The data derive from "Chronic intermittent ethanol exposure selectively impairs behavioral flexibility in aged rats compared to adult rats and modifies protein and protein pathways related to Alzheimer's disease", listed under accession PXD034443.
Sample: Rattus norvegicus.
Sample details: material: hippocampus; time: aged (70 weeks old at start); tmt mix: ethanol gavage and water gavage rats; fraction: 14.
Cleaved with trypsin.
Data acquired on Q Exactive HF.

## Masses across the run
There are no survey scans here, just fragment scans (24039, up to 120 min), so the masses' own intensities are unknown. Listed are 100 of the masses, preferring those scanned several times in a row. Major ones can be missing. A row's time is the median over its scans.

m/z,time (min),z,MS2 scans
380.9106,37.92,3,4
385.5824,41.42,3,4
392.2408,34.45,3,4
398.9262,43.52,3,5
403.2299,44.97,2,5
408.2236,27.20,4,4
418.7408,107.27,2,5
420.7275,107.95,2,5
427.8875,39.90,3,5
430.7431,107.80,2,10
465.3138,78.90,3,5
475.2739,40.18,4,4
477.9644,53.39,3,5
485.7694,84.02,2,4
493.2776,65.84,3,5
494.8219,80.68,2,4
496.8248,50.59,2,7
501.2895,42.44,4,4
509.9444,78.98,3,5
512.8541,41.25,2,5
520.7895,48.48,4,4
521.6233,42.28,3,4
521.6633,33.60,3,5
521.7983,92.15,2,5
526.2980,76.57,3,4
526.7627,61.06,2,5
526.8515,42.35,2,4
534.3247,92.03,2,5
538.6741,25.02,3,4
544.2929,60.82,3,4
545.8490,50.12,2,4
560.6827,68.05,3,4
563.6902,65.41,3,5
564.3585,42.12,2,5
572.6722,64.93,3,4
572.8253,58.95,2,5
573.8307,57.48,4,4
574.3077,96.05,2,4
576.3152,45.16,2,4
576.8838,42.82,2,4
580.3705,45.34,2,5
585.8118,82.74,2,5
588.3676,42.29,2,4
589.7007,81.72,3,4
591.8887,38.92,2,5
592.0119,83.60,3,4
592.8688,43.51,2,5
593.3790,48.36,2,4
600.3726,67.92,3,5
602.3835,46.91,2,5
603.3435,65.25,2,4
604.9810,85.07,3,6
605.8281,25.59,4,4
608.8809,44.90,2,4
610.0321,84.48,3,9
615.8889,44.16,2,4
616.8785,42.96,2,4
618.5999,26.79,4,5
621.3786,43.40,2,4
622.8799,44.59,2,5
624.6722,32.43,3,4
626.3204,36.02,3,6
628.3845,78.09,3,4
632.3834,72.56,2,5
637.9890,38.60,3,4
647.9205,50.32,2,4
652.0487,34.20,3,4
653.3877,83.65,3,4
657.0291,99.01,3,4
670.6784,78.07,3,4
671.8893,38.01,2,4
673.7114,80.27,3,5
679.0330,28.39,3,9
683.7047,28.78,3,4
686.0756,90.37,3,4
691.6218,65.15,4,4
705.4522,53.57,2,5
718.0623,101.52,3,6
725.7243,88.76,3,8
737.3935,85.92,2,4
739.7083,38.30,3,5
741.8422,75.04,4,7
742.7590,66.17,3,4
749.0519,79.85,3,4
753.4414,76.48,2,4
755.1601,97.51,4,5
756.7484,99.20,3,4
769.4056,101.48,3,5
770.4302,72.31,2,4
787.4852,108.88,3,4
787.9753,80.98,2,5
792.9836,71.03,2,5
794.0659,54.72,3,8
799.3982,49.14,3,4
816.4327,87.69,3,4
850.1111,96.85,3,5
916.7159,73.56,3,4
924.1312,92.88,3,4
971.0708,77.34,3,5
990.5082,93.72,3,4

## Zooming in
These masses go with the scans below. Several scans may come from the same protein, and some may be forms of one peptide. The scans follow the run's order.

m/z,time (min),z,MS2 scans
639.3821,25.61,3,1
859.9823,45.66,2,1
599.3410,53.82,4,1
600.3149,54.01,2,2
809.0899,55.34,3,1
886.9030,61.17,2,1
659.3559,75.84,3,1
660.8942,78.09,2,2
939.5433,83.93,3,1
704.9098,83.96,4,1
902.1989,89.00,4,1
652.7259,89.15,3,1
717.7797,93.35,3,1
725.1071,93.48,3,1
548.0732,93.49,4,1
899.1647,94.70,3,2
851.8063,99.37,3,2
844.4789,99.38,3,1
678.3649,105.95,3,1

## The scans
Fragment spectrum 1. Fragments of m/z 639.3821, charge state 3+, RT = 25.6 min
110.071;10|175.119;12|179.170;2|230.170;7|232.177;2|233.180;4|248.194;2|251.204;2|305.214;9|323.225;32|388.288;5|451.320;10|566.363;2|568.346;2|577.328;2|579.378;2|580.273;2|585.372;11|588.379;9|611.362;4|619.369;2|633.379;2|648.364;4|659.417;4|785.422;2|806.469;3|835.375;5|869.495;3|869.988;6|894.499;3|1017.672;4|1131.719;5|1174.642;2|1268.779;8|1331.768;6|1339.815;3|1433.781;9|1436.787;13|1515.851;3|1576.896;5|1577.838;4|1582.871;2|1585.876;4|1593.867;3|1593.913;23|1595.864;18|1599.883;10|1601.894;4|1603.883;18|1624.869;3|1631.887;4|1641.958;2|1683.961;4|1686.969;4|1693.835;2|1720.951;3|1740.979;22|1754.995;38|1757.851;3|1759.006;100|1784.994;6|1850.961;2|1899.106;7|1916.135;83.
Interpretation: [TMTpro]-NSAAHNK[TMTpro]PSLIR
Confidence: 0.90
From: Cullin-associated NEDD8-dissociated protein 1 (Cand1, P97536)
Annotation:
m/z 110.07: imm(H)
m/z 175.12: y(1)
m/z 305.21: cleaved tag
m/z 566.36: y(7)++
m/z 568.35: y(5)-NH3
m/z 577.33: b(3)
m/z 585.37: y(5)
m/z 633.38: p-H2O+++
m/z 648.36: b(4)
m/z 785.42: b(5)
m/z 1017.67: y(6)
m/z 1131.72: y(7)
m/z 1268.78: y(8)
m/z 1331.77: b(7)
m/z 1339.82: y(9)
m/z 1515.85: b(9)
m/z 1916.14: p

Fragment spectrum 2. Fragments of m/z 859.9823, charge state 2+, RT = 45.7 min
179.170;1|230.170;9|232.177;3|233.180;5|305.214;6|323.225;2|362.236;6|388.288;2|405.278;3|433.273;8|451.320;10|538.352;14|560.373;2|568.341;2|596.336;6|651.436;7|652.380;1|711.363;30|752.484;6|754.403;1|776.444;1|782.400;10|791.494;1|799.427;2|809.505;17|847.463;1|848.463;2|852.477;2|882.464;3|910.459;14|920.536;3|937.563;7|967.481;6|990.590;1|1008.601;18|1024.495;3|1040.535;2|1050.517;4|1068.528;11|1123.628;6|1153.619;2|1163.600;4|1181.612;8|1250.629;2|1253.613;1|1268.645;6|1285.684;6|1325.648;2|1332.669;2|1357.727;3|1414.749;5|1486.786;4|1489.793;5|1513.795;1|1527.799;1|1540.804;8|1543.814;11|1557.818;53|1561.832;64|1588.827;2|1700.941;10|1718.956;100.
Interpretation: [TMTpro]-GAYDAQGTLSK[TMTpro]
Confidence: 0.99
From: Myelin basic protein (Mbp, P02688)
Annotation:
m/z 305.21: cleaved tag
m/z 362.24: b(1)
m/z 405.28: a(2)
m/z 433.27: b(2)
m/z 451.32: y(1)
m/z 538.35: y(2)
m/z 568.34: a(3)
m/z 596.34: b(3)
m/z 651.44: y(3)
m/z 711.36: b(4)
m/z 752.48: y(4)
m/z 754.40: a(5)
m/z 782.40: b(5)
m/z 791.49: y(5)-H2O
m/z 809.51: y(5)
m/z 882.46: a(6)
m/z 910.46: b(6)
m/z 920.54: y(6)-NH3
m/z 937.56: y(6)
m/z 967.48: b(7)
m/z 990.59: y(7)-H2O
m/z 1008.60: y(7)
m/z 1040.54: a(8)
m/z 1050.52: b(8)-H2O
m/z 1068.53: b(8)
m/z 1123.63: y(8)
m/z 1153.62: a(9)
m/z 1163.60: b(9)-H2O
m/z 1181.61: b(9)
m/z 1250.63: b(10)-H2O
m/z 1268.65: b(10)
m/z 1357.73: y(10)
m/z 1718.96: p

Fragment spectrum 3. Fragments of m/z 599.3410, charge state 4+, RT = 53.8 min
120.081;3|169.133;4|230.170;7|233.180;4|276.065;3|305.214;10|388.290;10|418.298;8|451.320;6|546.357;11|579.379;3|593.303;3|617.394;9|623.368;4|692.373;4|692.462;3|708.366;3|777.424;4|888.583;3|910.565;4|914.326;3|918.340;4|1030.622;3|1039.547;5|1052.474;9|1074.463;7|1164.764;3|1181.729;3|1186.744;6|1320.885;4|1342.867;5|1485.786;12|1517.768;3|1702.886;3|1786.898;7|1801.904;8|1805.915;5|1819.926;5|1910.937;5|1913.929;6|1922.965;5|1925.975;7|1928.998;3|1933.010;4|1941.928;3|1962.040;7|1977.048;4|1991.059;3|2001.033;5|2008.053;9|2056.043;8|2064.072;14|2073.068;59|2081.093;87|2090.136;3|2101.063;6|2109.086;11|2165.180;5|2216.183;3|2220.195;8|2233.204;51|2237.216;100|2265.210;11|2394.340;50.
Interpretation: [TMTpro]-LQAC[Carbamidomethyl]C[Carbamidomethyl]DK[TMTpro]PVLQK[TMTpro] + a sodium ion in place of a proton (+21.982 Da) (site open)
Confidence: 0.40
From: Albumin (Alb, P02770), if the peptide is right
Annotation:
m/z 305.21: cleaved tag
m/z 418.30: b(1)
m/z 451.32: y(1)
m/z 546.36: b(2)
m/z 579.38: y(2)
m/z 617.39: b(3)
m/z 692.46: y(3)
m/z 777.42: b(4)
m/z 888.58: y(5)
m/z 1074.46: b(6)
m/z 1320.89: y(6)
m/z 1702.89: b(9)
m/z 1977.05: y(11)
m/z 2394.34: p

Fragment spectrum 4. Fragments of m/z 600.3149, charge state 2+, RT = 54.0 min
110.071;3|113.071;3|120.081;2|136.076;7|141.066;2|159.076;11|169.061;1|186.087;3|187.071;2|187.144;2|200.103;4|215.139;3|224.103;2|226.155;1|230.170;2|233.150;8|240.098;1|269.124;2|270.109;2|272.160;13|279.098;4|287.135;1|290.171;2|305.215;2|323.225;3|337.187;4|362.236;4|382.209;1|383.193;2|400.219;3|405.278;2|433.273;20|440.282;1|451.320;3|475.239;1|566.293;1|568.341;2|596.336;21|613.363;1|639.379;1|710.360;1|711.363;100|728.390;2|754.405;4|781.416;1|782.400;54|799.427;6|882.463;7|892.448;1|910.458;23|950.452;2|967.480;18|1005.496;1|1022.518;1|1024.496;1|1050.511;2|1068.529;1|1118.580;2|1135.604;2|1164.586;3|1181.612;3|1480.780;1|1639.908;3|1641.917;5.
Compared with scan 2, this peptide measures about 519.33 Da lighter. The peaks in common include that scan's b(1), b(2), b(3), b(4), b(5), b(6), b(7) and b(8). Moved by the same mass: scan 2's y(4) to 233.15 (y(2) here), y(5) to 290.17 (y(3) here).
Interpretation: [TMTpro]-GAYDAQGTL
Confidence: 0.99
From: Myelin basic protein (Mbp, P02688)
Annotation:
m/z 136.08: imm(Y)
m/z 141.07: internal GT-H2O
m/z 159.08: internal GT
m/z 186.09: internal QG
m/z 187.07: internal DA
m/z 200.10: internal AQ
m/z 215.14: y(2)-H2O
m/z 233.15: y(2)
m/z 269.12: internal QGT-H2O
m/z 272.16: y(3)-H2O
m/z 279.10: internal YD
m/z 287.14: internal QGT
m/z 290.17: y(3)
m/z 305.22: cleaved tag
m/z 362.24: b(1)
m/z 400.22: y(4)-H2O
m/z 405.28: a(2)
m/z 433.27: b(2)
m/z 568.34: a(3)
m/z 596.34: b(3)
m/z 711.36: b(4)
m/z 754.41: a(5)
m/z 782.40: b(5)
m/z 882.46: a(6)
m/z 892.45: b(6)-H2O
m/z 910.46: b(6)
m/z 950.45: b(7)-NH3
m/z 967.48: b(7)
m/z 1050.51: b(8)-H2O
m/z 1068.53: b(8)

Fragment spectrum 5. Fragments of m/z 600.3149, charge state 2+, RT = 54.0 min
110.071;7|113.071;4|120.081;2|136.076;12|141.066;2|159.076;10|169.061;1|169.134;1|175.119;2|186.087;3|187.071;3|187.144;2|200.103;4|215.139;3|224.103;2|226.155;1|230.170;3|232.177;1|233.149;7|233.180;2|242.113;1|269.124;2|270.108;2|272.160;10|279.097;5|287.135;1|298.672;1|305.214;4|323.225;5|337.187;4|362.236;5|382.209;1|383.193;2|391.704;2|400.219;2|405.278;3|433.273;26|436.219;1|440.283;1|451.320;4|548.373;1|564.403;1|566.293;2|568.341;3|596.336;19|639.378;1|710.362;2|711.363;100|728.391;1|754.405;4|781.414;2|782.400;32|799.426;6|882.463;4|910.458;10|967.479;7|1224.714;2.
Same precursor as scan 4 and at about the same time. Shared peaks include scan 4's b(1), b(2), b(3), b(4), b(5), b(6), b(7) and y(2).
Interpretation: [TMTpro]-GAYDAQGTL
Confidence: 0.99
From: Myelin basic protein (Mbp, P02688)
Annotation:
m/z 136.08: imm(Y)
m/z 141.07: internal GT-H2O
m/z 159.08: internal GT
m/z 186.09: internal QG
m/z 187.07: internal DA
m/z 200.10: internal AQ
m/z 215.14: y(2)-H2O
m/z 233.15: y(2)
m/z 269.12: internal QGT-H2O
m/z 272.16: y(3)-H2O
m/z 279.10: internal YD
m/z 287.14: internal QGT
m/z 305.21: cleaved tag
m/z 362.24: b(1)
m/z 400.22: y(4)-H2O
m/z 405.28: a(2)
m/z 433.27: b(2)
m/z 568.34: a(3)
m/z 596.34: b(3)
m/z 711.36: b(4)
m/z 754.41: a(5)
m/z 782.40: b(5)
m/z 882.46: a(6)
m/z 910.46: b(6)
m/z 967.48: b(7)

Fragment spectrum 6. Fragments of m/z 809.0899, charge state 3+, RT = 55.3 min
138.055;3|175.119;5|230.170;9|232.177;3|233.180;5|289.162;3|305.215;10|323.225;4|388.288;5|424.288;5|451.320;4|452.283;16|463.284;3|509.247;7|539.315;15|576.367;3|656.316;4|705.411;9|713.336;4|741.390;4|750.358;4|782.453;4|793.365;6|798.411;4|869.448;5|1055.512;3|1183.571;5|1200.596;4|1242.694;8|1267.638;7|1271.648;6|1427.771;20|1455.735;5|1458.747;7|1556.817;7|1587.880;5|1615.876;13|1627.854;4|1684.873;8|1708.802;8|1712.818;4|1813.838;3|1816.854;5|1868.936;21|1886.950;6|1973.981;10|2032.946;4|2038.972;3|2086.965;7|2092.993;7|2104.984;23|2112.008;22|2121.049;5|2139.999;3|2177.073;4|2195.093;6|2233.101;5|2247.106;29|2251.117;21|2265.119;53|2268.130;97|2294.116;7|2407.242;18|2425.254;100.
Interpretation: [TMTpro]-FSW[Oxidation]GAEGQK[TMTpro]PGFGYGGR
Confidence: 0.90
From: Myelin basic protein (Mbp, P02688)
Annotation:
m/z 175.12: y(1)
m/z 289.16: y(3)
m/z 305.22: cleaved tag
m/z 424.29: a(1)
m/z 452.28: b(1)
m/z 509.25: y(5)
m/z 539.32: b(2)
m/z 656.32: y(6)
m/z 713.34: y(7)
m/z 741.39: b(3)
m/z 793.37: y(8)-NH3
m/z 798.41: b(4)
m/z 869.45: b(5)
m/z 1055.51: b(7)
m/z 1183.57: b(8)
m/z 1242.69: y(9)
m/z 1427.77: y(11)
m/z 1556.82: y(12)
m/z 1587.88: a(9)
m/z 1615.88: b(9)
m/z 1627.85: y(13)
m/z 1684.87: y(14)
m/z 1868.94: y(15)-H2O
m/z 1886.95: y(15)
m/z 1973.98: y(16)
m/z 2425.25: p

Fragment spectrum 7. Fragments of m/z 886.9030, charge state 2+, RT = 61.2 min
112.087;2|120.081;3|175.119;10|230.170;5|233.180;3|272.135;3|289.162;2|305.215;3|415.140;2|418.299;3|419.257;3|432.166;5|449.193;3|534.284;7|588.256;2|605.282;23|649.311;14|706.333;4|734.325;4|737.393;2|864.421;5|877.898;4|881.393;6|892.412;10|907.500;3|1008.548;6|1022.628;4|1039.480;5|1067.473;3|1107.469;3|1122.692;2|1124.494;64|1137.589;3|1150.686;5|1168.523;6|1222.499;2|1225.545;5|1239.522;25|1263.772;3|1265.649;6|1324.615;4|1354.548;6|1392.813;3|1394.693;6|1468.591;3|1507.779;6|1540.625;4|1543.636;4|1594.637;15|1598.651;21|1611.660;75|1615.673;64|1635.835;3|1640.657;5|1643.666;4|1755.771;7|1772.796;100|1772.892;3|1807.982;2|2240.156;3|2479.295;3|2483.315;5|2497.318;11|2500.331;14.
Interpretation: [TMTpro]-NDDGWFEGVC[Carbamidomethyl]NR
Confidence: 0.99
From: Abl interactor 1 (Abi1, Q9QZM5)
Annotation:
m/z 112.09: imm(R-NH3)
m/z 120.08: imm(F)
m/z 175.12: y(1)
m/z 272.14: y(2)-NH3
m/z 289.16: y(2)
m/z 305.22: cleaved tag
m/z 419.26: b(1)
m/z 432.17: y(3)-NH3
m/z 449.19: y(3)
m/z 534.28: b(2)
m/z 588.26: y(5)-NH3
m/z 605.28: y(5)
m/z 649.31: b(3)
m/z 706.33: b(4)
m/z 734.33: y(6)
m/z 864.42: a(5)
m/z 877.90: p-H2O++
m/z 881.39: y(7)
m/z 892.41: b(5)
m/z 1039.48: b(6)
m/z 1067.47: y(8)
m/z 1107.47: y(9)-NH3
m/z 1124.49: y(9)
m/z 1168.52: b(7)
m/z 1222.50: y(10)-NH3
m/z 1225.55: b(8)
m/z 1239.52: y(10)
m/z 1324.62: b(9)
m/z 1354.55: y(11)
m/z 1772.80: p

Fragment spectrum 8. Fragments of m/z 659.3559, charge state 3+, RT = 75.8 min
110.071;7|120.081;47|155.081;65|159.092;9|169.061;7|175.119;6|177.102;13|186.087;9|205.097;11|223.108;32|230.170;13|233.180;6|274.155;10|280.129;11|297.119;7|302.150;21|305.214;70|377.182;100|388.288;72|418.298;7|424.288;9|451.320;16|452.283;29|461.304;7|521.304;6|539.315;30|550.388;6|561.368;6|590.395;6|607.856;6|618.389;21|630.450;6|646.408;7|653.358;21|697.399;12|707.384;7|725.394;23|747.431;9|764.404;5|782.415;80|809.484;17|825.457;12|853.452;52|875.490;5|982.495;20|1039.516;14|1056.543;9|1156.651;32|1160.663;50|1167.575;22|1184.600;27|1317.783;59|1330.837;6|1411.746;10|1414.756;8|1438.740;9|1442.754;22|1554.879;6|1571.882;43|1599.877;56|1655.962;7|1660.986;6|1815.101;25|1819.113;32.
Interpretation: [TMTpro]-FSWGAEGQK[TMTpro]PGFG
Confidence: 0.99
From: Myelin basic protein (Mbp, P02688)
Annotation:
m/z 120.08: imm(F)
m/z 155.08: internal PG
m/z 159.09: imm(W)
m/z 186.09: internal GQ
m/z 205.10: y(2)-H2O
m/z 223.11: y(2)
m/z 280.13: y(3)
m/z 302.15: internal PGF
m/z 305.21: cleaved tag
m/z 377.18: y(4)
m/z 424.29: a(1)
m/z 452.28: b(1)
m/z 521.30: b(2)-H2O
m/z 539.32: b(2)
m/z 561.37: internal QK[TMTpro]
m/z 618.39: internal GQK[TMTpro]
m/z 653.36: p-H2O+++
m/z 697.40: a(3)
m/z 707.38: b(3)-H2O
m/z 725.39: b(3)
m/z 747.43: internal EGQK[TMTpro]
m/z 764.40: b(4)-H2O
m/z 782.42: b(4)
m/z 809.48: y(5)
m/z 825.46: a(5)
m/z 853.45: b(5)
m/z 982.50: b(6)
m/z 1039.52: b(7)
m/z 1167.58: b(8)
m/z 1571.88: a(9)
m/z 1599.88: b(9)

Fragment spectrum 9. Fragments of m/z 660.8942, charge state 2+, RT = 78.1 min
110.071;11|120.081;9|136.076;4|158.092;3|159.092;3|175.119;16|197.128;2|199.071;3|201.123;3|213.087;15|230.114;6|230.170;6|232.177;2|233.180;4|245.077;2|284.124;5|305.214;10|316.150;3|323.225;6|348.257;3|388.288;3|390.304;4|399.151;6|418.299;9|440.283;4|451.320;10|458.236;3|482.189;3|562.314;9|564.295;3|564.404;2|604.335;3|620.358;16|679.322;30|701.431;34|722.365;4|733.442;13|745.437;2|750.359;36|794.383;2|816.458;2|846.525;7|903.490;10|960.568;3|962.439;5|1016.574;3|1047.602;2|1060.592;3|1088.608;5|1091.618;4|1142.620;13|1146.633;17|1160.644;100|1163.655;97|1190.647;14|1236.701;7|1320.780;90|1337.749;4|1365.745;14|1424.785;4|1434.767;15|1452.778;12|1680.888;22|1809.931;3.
Interpretation: [TMTpro]-ISDILNSVR
Confidence: 0.99
From: calcium/calmodulin-dependent protein kinase (Camk2b, A6IKR9)
Annotation:
m/z 158.09: y(1)-NH3
m/z 175.12: y(1)
m/z 305.21: cleaved tag
m/z 390.30: a(1)
m/z 418.30: b(1)
m/z 458.24: y(4)-NH3
m/z 620.36: b(3)
m/z 701.43: y(6)
m/z 733.44: b(4)
m/z 816.46: y(7)
m/z 846.53: b(5)
m/z 903.49: y(8)
m/z 960.57: b(6)
m/z 1047.60: b(7)
m/z 1320.78: p

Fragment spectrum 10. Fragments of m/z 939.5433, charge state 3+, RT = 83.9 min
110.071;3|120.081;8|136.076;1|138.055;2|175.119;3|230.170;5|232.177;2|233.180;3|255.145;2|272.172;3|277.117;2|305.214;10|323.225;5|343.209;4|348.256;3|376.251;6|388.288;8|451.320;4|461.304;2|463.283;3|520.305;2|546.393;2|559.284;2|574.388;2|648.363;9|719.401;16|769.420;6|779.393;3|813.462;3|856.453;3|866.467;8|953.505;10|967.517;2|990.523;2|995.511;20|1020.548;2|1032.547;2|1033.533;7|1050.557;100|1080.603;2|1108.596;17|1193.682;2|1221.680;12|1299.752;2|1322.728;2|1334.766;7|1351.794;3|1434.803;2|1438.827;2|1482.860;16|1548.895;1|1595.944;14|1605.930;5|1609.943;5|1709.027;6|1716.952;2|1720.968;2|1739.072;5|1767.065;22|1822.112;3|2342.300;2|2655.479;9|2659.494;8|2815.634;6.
Interpretation: [TMTpro]-ASGQAFELILK[TMTpro]PPSPISEAPR
Confidence: 0.99
From: Stathmin-2 (Stmn2, P21818)
Annotation:
m/z 120.08: imm(F)
m/z 175.12: y(1)
m/z 255.15: y(2)-NH3
m/z 272.17: y(2)
m/z 277.12: internal FE
m/z 305.21: cleaved tag
m/z 343.21: y(3)
m/z 348.26: a(1)
m/z 376.25: b(1)
m/z 463.28: b(2)
m/z 520.31: b(3)
m/z 546.39: internal LK[TMTpro]
m/z 559.28: y(5)
m/z 648.36: b(4)
m/z 719.40: b(5)
m/z 769.42: y(7)
m/z 856.45: y(8)
m/z 866.47: b(6)
m/z 953.51: y(9)
m/z 967.52: a(7)
m/z 995.51: b(7)
m/z 1032.55: y(10)-H2O
m/z 1033.53: y(10)-NH3
m/z 1050.56: y(10)
m/z 1080.60: a(8)
m/z 1108.60: b(8)
m/z 1193.68: a(9)
m/z 1221.68: b(9)
m/z 1334.77: b(10)
m/z 1482.86: y(11)
m/z 1595.94: y(12)
m/z 1709.03: y(13)
m/z 1739.07: a(11)
m/z 1767.07: b(11)
m/z 1822.11: y(14)

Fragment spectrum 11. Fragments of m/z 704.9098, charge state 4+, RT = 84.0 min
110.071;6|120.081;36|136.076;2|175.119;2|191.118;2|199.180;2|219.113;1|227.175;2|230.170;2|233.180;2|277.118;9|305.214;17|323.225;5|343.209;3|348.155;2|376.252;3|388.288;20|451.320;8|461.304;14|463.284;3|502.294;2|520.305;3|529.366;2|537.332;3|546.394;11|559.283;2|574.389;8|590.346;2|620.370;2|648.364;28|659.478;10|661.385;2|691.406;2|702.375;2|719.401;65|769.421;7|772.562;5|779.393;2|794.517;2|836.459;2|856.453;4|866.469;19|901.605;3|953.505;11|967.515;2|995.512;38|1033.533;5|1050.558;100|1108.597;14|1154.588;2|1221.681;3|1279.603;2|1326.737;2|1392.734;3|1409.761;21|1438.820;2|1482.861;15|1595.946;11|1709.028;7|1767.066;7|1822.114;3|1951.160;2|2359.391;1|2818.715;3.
Same neutral mass as scan 10, at another charge and at about the same time. Shared peaks include that scan's y(7), y(8), y(9), y(10), y(11), y(12), y(13) and y(14).
Interpretation: [TMTpro]-ASGQAFELILK[TMTpro]PPSPISEAPR
Confidence: 0.99
From: Stathmin-2 (Stmn2, P21818)
Annotation:
m/z 120.08: imm(F)
m/z 175.12: y(1)
m/z 191.12: internal AF-CO
m/z 199.18: internal LI-CO
m/z 219.11: internal AF
m/z 227.18: internal LI
m/z 277.12: internal FE
m/z 305.21: cleaved tag
m/z 343.21: y(3)
m/z 348.16: internal AFE
m/z 376.25: b(1)
m/z 463.28: b(2)
m/z 502.29: b(3)-H2O
m/z 520.31: b(3)
m/z 546.39: internal LK[TMTpro]
m/z 559.28: y(5)
m/z 620.37: a(4)
m/z 648.36: b(4)
m/z 659.48: internal ILK[TMTpro]
m/z 691.41: a(5)
m/z 702.38: b(5)-NH3
m/z 719.40: b(5)
m/z 769.42: y(7)
m/z 772.56: internal LILK[TMTpro]
m/z 856.45: y(8)
m/z 866.47: b(6)
m/z 953.51: y(9)
m/z 967.52: a(7)
m/z 995.51: b(7)
m/z 1033.53: y(10)-NH3
m/z 1050.56: y(10)
m/z 1108.60: b(8)
m/z 1221.68: b(9)
m/z 1482.86: y(11)
m/z 1595.95: y(12)
m/z 1709.03: y(13)
m/z 1767.07: b(11)
m/z 1822.11: y(14)
m/z 1951.16: y(15)

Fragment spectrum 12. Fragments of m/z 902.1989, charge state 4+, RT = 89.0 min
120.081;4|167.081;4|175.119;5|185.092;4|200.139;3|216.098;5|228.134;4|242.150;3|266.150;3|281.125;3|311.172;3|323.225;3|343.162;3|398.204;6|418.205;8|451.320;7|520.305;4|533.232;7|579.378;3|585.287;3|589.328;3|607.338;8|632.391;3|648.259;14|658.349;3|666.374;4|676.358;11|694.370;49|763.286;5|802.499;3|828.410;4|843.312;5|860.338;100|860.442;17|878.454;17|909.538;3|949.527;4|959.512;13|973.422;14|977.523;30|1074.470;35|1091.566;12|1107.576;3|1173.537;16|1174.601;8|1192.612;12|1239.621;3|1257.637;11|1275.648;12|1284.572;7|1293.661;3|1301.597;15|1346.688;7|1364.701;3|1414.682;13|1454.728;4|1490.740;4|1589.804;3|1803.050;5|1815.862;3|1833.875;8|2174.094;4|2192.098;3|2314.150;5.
Interpretation: [TMTpro]-TNSSPSVNTTASGVEDLNIIQVTIPDDDNER
Confidence: 0.99
From: General transcription factor II-I (Gtf2i, Q5U2Y1)
Annotation:
m/z 167.08: internal SP-H2O
m/z 175.12: y(1)
m/z 185.09: internal SP
m/z 200.14: internal LN-CO
m/z 216.10: internal NT
m/z 228.13: internal LN
m/z 242.15: internal IQ
m/z 343.16: internal DLN
m/z 398.20: internal PSVN
m/z 418.21: y(3)
m/z 520.31: b(2)
m/z 533.23: y(4)
m/z 589.33: b(3)-H2O
m/z 607.34: b(3)
m/z 648.26: y(5)
m/z 666.37: a(4)
m/z 676.36: b(4)-H2O
m/z 694.37: b(4)
m/z 763.29: y(6)
m/z 843.31: y(7)-NH3
m/z 860.34: y(7)
m/z 860.44: b(6)-H2O
m/z 878.45: b(6)
m/z 949.53: a(7)
m/z 959.51: b(7)-H2O
m/z 973.42: y(8)
m/z 977.52: b(7)
m/z 1074.47: y(9)
m/z 1091.57: b(8)
m/z 1173.54: y(10)
m/z 1174.60: b(9)-H2O
m/z 1192.61: b(9)
m/z 1275.65: b(10)-H2O
m/z 1284.57: y(11)-NH3
m/z 1293.66: b(10)
m/z 1301.60: y(11)
m/z 1346.69: b(11)-H2O
m/z 1364.70: b(11)
m/z 1414.68: y(12)
m/z 1490.74: b(13)-H2O
m/z 1589.80: b(14)-H2O
m/z 1833.88: b(16)-H2O
m/z 2174.09: b(19)-H2O
m/z 2192.10: b(19)

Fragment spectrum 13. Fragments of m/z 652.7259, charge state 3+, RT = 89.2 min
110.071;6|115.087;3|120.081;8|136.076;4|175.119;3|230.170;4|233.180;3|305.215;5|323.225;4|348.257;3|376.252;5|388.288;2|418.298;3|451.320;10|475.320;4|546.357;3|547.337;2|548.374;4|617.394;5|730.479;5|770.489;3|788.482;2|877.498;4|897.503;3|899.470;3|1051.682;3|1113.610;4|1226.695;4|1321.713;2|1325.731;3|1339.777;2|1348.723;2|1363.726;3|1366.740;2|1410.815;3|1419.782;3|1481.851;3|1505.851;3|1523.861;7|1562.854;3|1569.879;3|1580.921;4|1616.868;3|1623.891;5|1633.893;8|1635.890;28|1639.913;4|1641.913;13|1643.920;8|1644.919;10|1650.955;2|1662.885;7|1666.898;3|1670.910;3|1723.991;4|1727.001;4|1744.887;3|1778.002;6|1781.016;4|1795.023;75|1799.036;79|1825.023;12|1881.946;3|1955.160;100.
Interpretation: [TMTpro]-AVAALLTIPEAEK[TMTpro] with a sodium ion in place of a proton (+21.982 Da) (unlocalised)
Confidence: 0.40
From: Cullin-associated NEDD8-dissociated protein 1 (Cand1, P97536), if the peptide is right
Annotation:
m/z 305.22: cleaved tag
m/z 348.26: a(1)
m/z 376.25: b(1)
m/z 451.32: y(1)
m/z 475.32: b(2)
m/z 546.36: b(3)
m/z 617.39: b(4)
m/z 730.48: b(5)
m/z 899.47: y(5)
m/z 1113.61: y(7)
m/z 1226.70: y(8)
m/z 1339.78: y(9)
m/z 1410.82: y(10)
m/z 1481.85: y(11)
m/z 1505.85: b(12)
m/z 1580.92: y(12)

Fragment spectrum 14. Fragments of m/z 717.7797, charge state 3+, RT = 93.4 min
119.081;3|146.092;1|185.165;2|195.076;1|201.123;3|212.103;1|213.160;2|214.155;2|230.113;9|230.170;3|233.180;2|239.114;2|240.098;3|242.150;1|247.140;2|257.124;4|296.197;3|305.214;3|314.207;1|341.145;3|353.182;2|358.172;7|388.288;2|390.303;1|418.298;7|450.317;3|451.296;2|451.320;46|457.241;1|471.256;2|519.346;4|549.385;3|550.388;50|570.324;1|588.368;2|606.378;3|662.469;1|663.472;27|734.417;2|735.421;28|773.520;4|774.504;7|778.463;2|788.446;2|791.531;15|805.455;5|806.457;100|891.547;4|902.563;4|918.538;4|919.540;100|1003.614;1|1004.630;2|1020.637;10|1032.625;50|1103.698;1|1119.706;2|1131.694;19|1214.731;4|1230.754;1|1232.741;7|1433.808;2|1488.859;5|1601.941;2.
Interpretation: [TMTpro]-ITSEALLVTQQLVK[TMTpro]
Confidence: 0.99
From: Cullin-associated NEDD8-dissociated protein 1 (Cand1, P97536)
Annotation:
m/z 185.17: internal LV-CO
m/z 201.12: internal VT
m/z 212.10: internal TQ-H2O
m/z 213.16: internal LV
m/z 214.16: internal QL-CO
m/z 230.11: internal TQ
m/z 242.15: internal QL
m/z 257.12: internal QQ
m/z 296.20: internal LVT-H2O
m/z 305.21: cleaved tag
m/z 314.21: internal LVT
m/z 358.17: internal TQQ
m/z 390.30: a(1)
m/z 418.30: b(1)
m/z 451.32: y(1)
m/z 457.24: internal VTQQ
m/z 471.26: internal TQQL
m/z 519.35: b(2)
m/z 550.39: y(2)
m/z 588.37: b(3)-H2O
m/z 606.38: b(3)
m/z 663.47: y(3)
m/z 735.42: b(4)
m/z 773.52: y(4)-H2O
m/z 774.50: y(4)-NH3
m/z 778.46: a(5)
m/z 788.45: b(5)-H2O
m/z 791.53: y(4)
m/z 806.46: b(5)
m/z 891.55: a(6)
m/z 902.56: y(5)-NH3
m/z 919.54: b(6)
m/z 1003.61: y(6)-NH3
m/z 1004.63: a(7)
m/z 1020.64: y(6)
m/z 1032.63: b(7)
m/z 1103.70: a(8)
m/z 1119.71: y(7)
m/z 1131.69: b(8)
m/z 1214.73: b(9)-H2O
m/z 1232.74: b(9)
m/z 1488.86: b(11)
m/z 1601.94: b(12)

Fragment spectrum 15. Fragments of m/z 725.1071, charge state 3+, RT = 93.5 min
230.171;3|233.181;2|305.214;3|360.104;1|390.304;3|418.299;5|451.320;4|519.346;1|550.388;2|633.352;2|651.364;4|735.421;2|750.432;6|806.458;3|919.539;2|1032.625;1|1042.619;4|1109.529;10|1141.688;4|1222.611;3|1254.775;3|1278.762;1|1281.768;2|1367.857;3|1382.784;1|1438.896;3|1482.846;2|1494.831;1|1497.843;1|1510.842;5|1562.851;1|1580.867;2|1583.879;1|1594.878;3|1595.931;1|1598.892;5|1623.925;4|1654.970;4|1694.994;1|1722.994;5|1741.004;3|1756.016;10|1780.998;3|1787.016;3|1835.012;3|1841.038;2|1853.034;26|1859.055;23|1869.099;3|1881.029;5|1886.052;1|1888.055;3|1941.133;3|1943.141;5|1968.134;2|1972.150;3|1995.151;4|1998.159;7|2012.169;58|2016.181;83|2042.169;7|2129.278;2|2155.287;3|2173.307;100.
Interpretation: unassigned

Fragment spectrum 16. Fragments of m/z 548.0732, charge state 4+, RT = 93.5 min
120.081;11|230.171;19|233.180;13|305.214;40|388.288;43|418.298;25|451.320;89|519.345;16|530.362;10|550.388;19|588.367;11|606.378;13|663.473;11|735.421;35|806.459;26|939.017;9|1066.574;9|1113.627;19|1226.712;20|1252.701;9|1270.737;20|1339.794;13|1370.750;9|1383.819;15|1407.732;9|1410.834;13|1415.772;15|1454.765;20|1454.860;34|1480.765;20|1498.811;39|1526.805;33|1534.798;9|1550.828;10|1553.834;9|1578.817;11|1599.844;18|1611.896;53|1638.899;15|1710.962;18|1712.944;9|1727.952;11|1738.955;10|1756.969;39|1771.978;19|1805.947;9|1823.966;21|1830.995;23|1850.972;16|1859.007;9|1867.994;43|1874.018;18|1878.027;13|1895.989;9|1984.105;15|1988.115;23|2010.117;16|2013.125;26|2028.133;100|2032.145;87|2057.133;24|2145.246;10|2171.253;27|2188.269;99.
Interpretation: unknown

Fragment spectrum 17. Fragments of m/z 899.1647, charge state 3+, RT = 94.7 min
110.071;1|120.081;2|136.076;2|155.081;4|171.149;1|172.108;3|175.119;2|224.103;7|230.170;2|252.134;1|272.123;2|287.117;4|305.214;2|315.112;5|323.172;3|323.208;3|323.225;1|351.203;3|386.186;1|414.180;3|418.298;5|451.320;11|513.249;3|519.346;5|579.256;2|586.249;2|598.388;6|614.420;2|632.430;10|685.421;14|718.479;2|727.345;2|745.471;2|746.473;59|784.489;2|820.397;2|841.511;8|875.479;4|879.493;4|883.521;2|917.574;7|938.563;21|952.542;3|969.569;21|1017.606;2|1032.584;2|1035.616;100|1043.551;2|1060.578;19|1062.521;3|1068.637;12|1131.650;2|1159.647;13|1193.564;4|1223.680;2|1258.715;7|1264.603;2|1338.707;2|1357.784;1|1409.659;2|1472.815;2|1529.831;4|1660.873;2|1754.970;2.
Interpretation: [TMTpro]-ITINPGC[Carbamidomethyl]VVVDGMPPGVSFK[TMTpro]
Confidence: 0.99
From: General transcription factor II-I (Gtf2i, Q5U2Y1)
Annotation:
m/z 120.08: imm(F)
m/z 155.08: internal PG
m/z 252.13: internal PPG
m/z 272.12: internal VDG
m/z 305.21: cleaved tag
m/z 315.11: internal PGC[Carbamidomethyl]
m/z 351.20: internal PPGV
m/z 414.18: internal PGC[Carbamidomethyl]V
m/z 418.30: b(1)
m/z 451.32: y(1)
m/z 513.25: internal PGC[Carbamidomethyl]VV
m/z 519.35: b(2)
m/z 598.39: y(2)
m/z 614.42: b(3)-H2O
m/z 632.43: b(3)
m/z 685.42: y(3)
m/z 718.48: a(4)
m/z 746.47: b(4)
m/z 784.49: y(4)
m/z 841.51: y(5)
m/z 883.52: b(6)-NH3
m/z 938.56: y(6)
m/z 1017.61: y(7)-H2O
m/z 1032.58: a(7)
m/z 1035.62: y(7)
m/z 1043.55: b(7)-NH3
m/z 1060.58: b(7)
m/z 1131.65: a(8)
m/z 1159.65: b(8)
m/z 1223.68: y(9)
m/z 1258.72: b(9)
m/z 1338.71: y(10)
m/z 1357.78: b(10)
m/z 1472.82: b(11)
m/z 1529.83: b(12)
m/z 1660.87: b(13)

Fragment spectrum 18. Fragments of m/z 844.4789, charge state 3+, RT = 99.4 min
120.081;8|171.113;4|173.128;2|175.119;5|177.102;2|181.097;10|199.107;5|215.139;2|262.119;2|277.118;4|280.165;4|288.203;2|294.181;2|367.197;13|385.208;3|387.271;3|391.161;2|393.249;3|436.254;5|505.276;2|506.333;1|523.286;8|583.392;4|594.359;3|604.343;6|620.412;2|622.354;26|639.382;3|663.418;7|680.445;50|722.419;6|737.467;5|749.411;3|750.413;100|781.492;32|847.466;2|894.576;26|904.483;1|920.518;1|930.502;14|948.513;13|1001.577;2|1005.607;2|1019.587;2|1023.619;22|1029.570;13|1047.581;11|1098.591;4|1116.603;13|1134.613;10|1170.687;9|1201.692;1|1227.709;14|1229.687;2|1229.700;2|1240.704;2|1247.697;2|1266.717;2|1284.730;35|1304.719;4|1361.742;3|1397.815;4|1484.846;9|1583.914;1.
Interpretation: [TMTpro]-MSVQPTVSLGGFEITPPVVLR
Confidence: 0.99
From: Nucleophosmin (Npm1, P13084)
Annotation:
m/z 120.08: imm(F)
m/z 171.11: internal LG
m/z 175.12: y(1)
m/z 181.10: internal PT-H2O
m/z 199.11: internal PT
m/z 215.14: internal IT
m/z 262.12: internal GGF
m/z 277.12: internal FE
m/z 288.20: y(2)
m/z 294.18: internal PPV
m/z 385.21: internal PTVS
m/z 387.27: y(3)
m/z 391.16: internal GGFE
m/z 393.25: internal PPVV
m/z 436.25: b(1)
m/z 505.28: b(2)-H2O
m/z 506.33: internal PPVVL
m/z 523.29: b(2)
m/z 583.39: y(5)
m/z 594.36: a(3)
m/z 604.34: b(3)-H2O
m/z 622.35: b(3)
m/z 663.42: y(6)-NH3
m/z 680.45: y(6)
m/z 722.42: a(4)
m/z 750.41: b(4)
m/z 781.49: y(7)
m/z 847.47: b(5)
m/z 894.58: y(8)
m/z 920.52: a(6)
m/z 930.50: b(6)-H2O
m/z 948.51: b(6)
m/z 1005.61: y(9)-H2O
m/z 1019.59: a(7)
m/z 1023.62: y(9)
m/z 1029.57: b(7)-H2O
m/z 1047.58: b(7)
m/z 1116.60: b(8)-H2O
m/z 1134.61: b(8)
m/z 1170.69: y(10)
m/z 1227.71: y(11)
m/z 1229.69: b(9)-H2O
m/z 1247.70: b(9)
m/z 1266.72: y(12)-H2O
m/z 1284.73: y(12)
m/z 1304.72: b(10)
m/z 1361.74: b(11)
m/z 1397.82: y(13)
m/z 1484.85: y(14)
m/z 1583.91: y(15)

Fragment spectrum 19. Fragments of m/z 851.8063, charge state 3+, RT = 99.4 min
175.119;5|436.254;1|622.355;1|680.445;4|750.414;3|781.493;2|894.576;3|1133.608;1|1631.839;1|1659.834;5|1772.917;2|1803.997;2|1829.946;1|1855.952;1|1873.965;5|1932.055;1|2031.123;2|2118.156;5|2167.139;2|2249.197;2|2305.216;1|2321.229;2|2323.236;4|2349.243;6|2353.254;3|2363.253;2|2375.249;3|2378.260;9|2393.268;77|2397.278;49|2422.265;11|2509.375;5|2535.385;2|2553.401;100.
Interpretation: [TMTpro]-MSVQPTVSLGGFEITPPVVLR, carrying a sodium ion in place of a proton (+21.982 Da) at an undetermined site
Confidence: 0.40
From: Nucleophosmin (Npm1, P13084), if the peptide is right
Annotation:
m/z 175.12: y(1)
m/z 436.25: b(1)
m/z 622.36: b(3)
m/z 680.45: y(6)
m/z 750.41: b(4)
m/z 781.49: y(7)
m/z 894.58: y(8)
m/z 1631.84: a(13)
m/z 1659.83: b(13)
m/z 1772.92: b(14)
m/z 1804.00: y(17)
m/z 1855.95: b(15)-H2O
m/z 1873.97: b(15)
m/z 1932.06: y(18)
m/z 2031.12: y(19)
m/z 2118.16: y(20)
m/z 2167.14: b(18)
m/z 2249.20: b(19)-NH3
m/z 2553.40: p

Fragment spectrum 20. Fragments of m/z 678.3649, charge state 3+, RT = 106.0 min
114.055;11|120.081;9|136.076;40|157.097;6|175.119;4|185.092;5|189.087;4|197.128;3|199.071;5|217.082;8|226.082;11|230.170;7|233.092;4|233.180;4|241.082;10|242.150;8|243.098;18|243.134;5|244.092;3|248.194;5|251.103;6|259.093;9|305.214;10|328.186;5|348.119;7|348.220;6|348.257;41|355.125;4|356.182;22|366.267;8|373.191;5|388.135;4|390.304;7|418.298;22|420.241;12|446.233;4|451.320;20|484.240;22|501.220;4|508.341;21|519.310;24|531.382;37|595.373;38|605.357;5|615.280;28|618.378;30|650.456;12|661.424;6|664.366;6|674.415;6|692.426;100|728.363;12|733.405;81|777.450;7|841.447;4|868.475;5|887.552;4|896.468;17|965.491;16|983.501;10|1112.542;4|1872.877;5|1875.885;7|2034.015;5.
Interpretation: [Acetyl]-AELQMLLEEEIPSGK[TMTpro]
Confidence: 0.99
From: Abl interactor 1 (Abi1, Q9QZM5)
Annotation:
m/z 114.06: b(1)
m/z 243.10: b(2)
m/z 305.21: cleaved tag
m/z 328.19: a(3)
m/z 356.18: b(3)
m/z 373.19: internal LQM
m/z 388.14: internal EEE
m/z 451.32: y(1)
m/z 484.24: b(4)
m/z 501.22: internal LEEE
m/z 508.34: y(2)
m/z 595.37: y(3)
m/z 615.28: b(5)
m/z 674.42: y(4)-H2O
m/z 692.43: y(4)
m/z 728.36: b(6)
m/z 841.45: b(7)

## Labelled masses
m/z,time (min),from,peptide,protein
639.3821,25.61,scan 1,[TMTpro]-NSAAHNK[TMTpro]PSLIR,Cand1
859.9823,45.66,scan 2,[TMTpro]-GAYDAQGTLSK[TMTpro],Mbp
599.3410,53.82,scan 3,"[TMTpro]-LQAC[Carbamidomethyl]C[Carbamidomethyl]DK[TMTpro]PVLQK[TMTpro] plus a sodium ion in place of a proton (+21.982 Da), site not determined (only a guess)","Alb, if the peptide is right"
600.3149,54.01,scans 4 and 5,[TMTpro]-GAYDAQGTL,Mbp
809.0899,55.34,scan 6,[TMTpro]-FSW[Oxidation]GAEGQK[TMTpro]PGFGYGGR,Mbp
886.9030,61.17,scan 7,[TMTpro]-NDDGWFEGVC[Carbamidomethyl]NR,Abi1
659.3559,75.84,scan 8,[TMTpro]-FSWGAEGQK[TMTpro]PGFG,Mbp
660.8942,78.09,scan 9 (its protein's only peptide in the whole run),[TMTpro]-ISDILNSVR,Camk2b (rests on one peptide)
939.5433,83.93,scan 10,[TMTpro]-ASGQAFELILK[TMTpro]PPSPISEAPR,Stmn2
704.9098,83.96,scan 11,[TMTpro]-ASGQAFELILK[TMTpro]PPSPISEAPR,Stmn2
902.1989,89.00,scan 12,[TMTpro]-TNSSPSVNTTASGVEDLNIIQVTIPDDDNER,Gtf2i
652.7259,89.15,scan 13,"[TMTpro]-AVAALLTIPEAEK[TMTpro], carrying a sodium ion in place of a proton (+21.982 Da) at an undetermined site (only a guess)","Cand1, if the peptide is right"
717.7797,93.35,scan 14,[TMTpro]-ITSEALLVTQQLVK[TMTpro],Cand1
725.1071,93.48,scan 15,unlabelled,-
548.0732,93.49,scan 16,unlabelled,-
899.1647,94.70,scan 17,[TMTpro]-ITINPGC[Carbamidomethyl]VVVDGMPPGVSFK[TMTpro],Gtf2i
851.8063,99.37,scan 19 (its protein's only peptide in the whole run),[TMTpro]-MSVQPTVSLGGFEITPPVVLR with a sodium ion in place of a proton (+21.982 Da) (unlocalised) (only a guess),"Npm1, if the peptide is right (rests on one peptide)"
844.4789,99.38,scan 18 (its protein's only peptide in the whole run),[TMTpro]-MSVQPTVSLGGFEITPPVVLR,Npm1 (rests on one peptide)
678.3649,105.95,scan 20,[Acetyl]-AELQMLLEEEIPSGK[TMTpro],Abi1

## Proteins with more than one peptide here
- Scans 1 and 14: 2 peptides of Cullin-associated NEDD8-dissociated protein 1 (Cand1, P97536). These scans cover residues 535-548 and 1031-1042 of its 1230 residues. Scan 13 may belong here too.
- Scans 2, 4, 5, 6 and 8: 4 peptides of Myelin basic protein (Mbp, P02688). These scans cover residues 138-154 and 167-177 of its 195 residues.
- Scans 7 and 20: 2 peptides of Abl interactor 1 (Abi1, Q9QZM5). These scans cover residues 2-16 and 447-458 of its 476 residues.
- Scans 12 and 17: 2 peptides of General transcription factor II-I (Gtf2i, Q5U2Y1). These scans cover residues 809-839 and 878-897 of its 979 residues.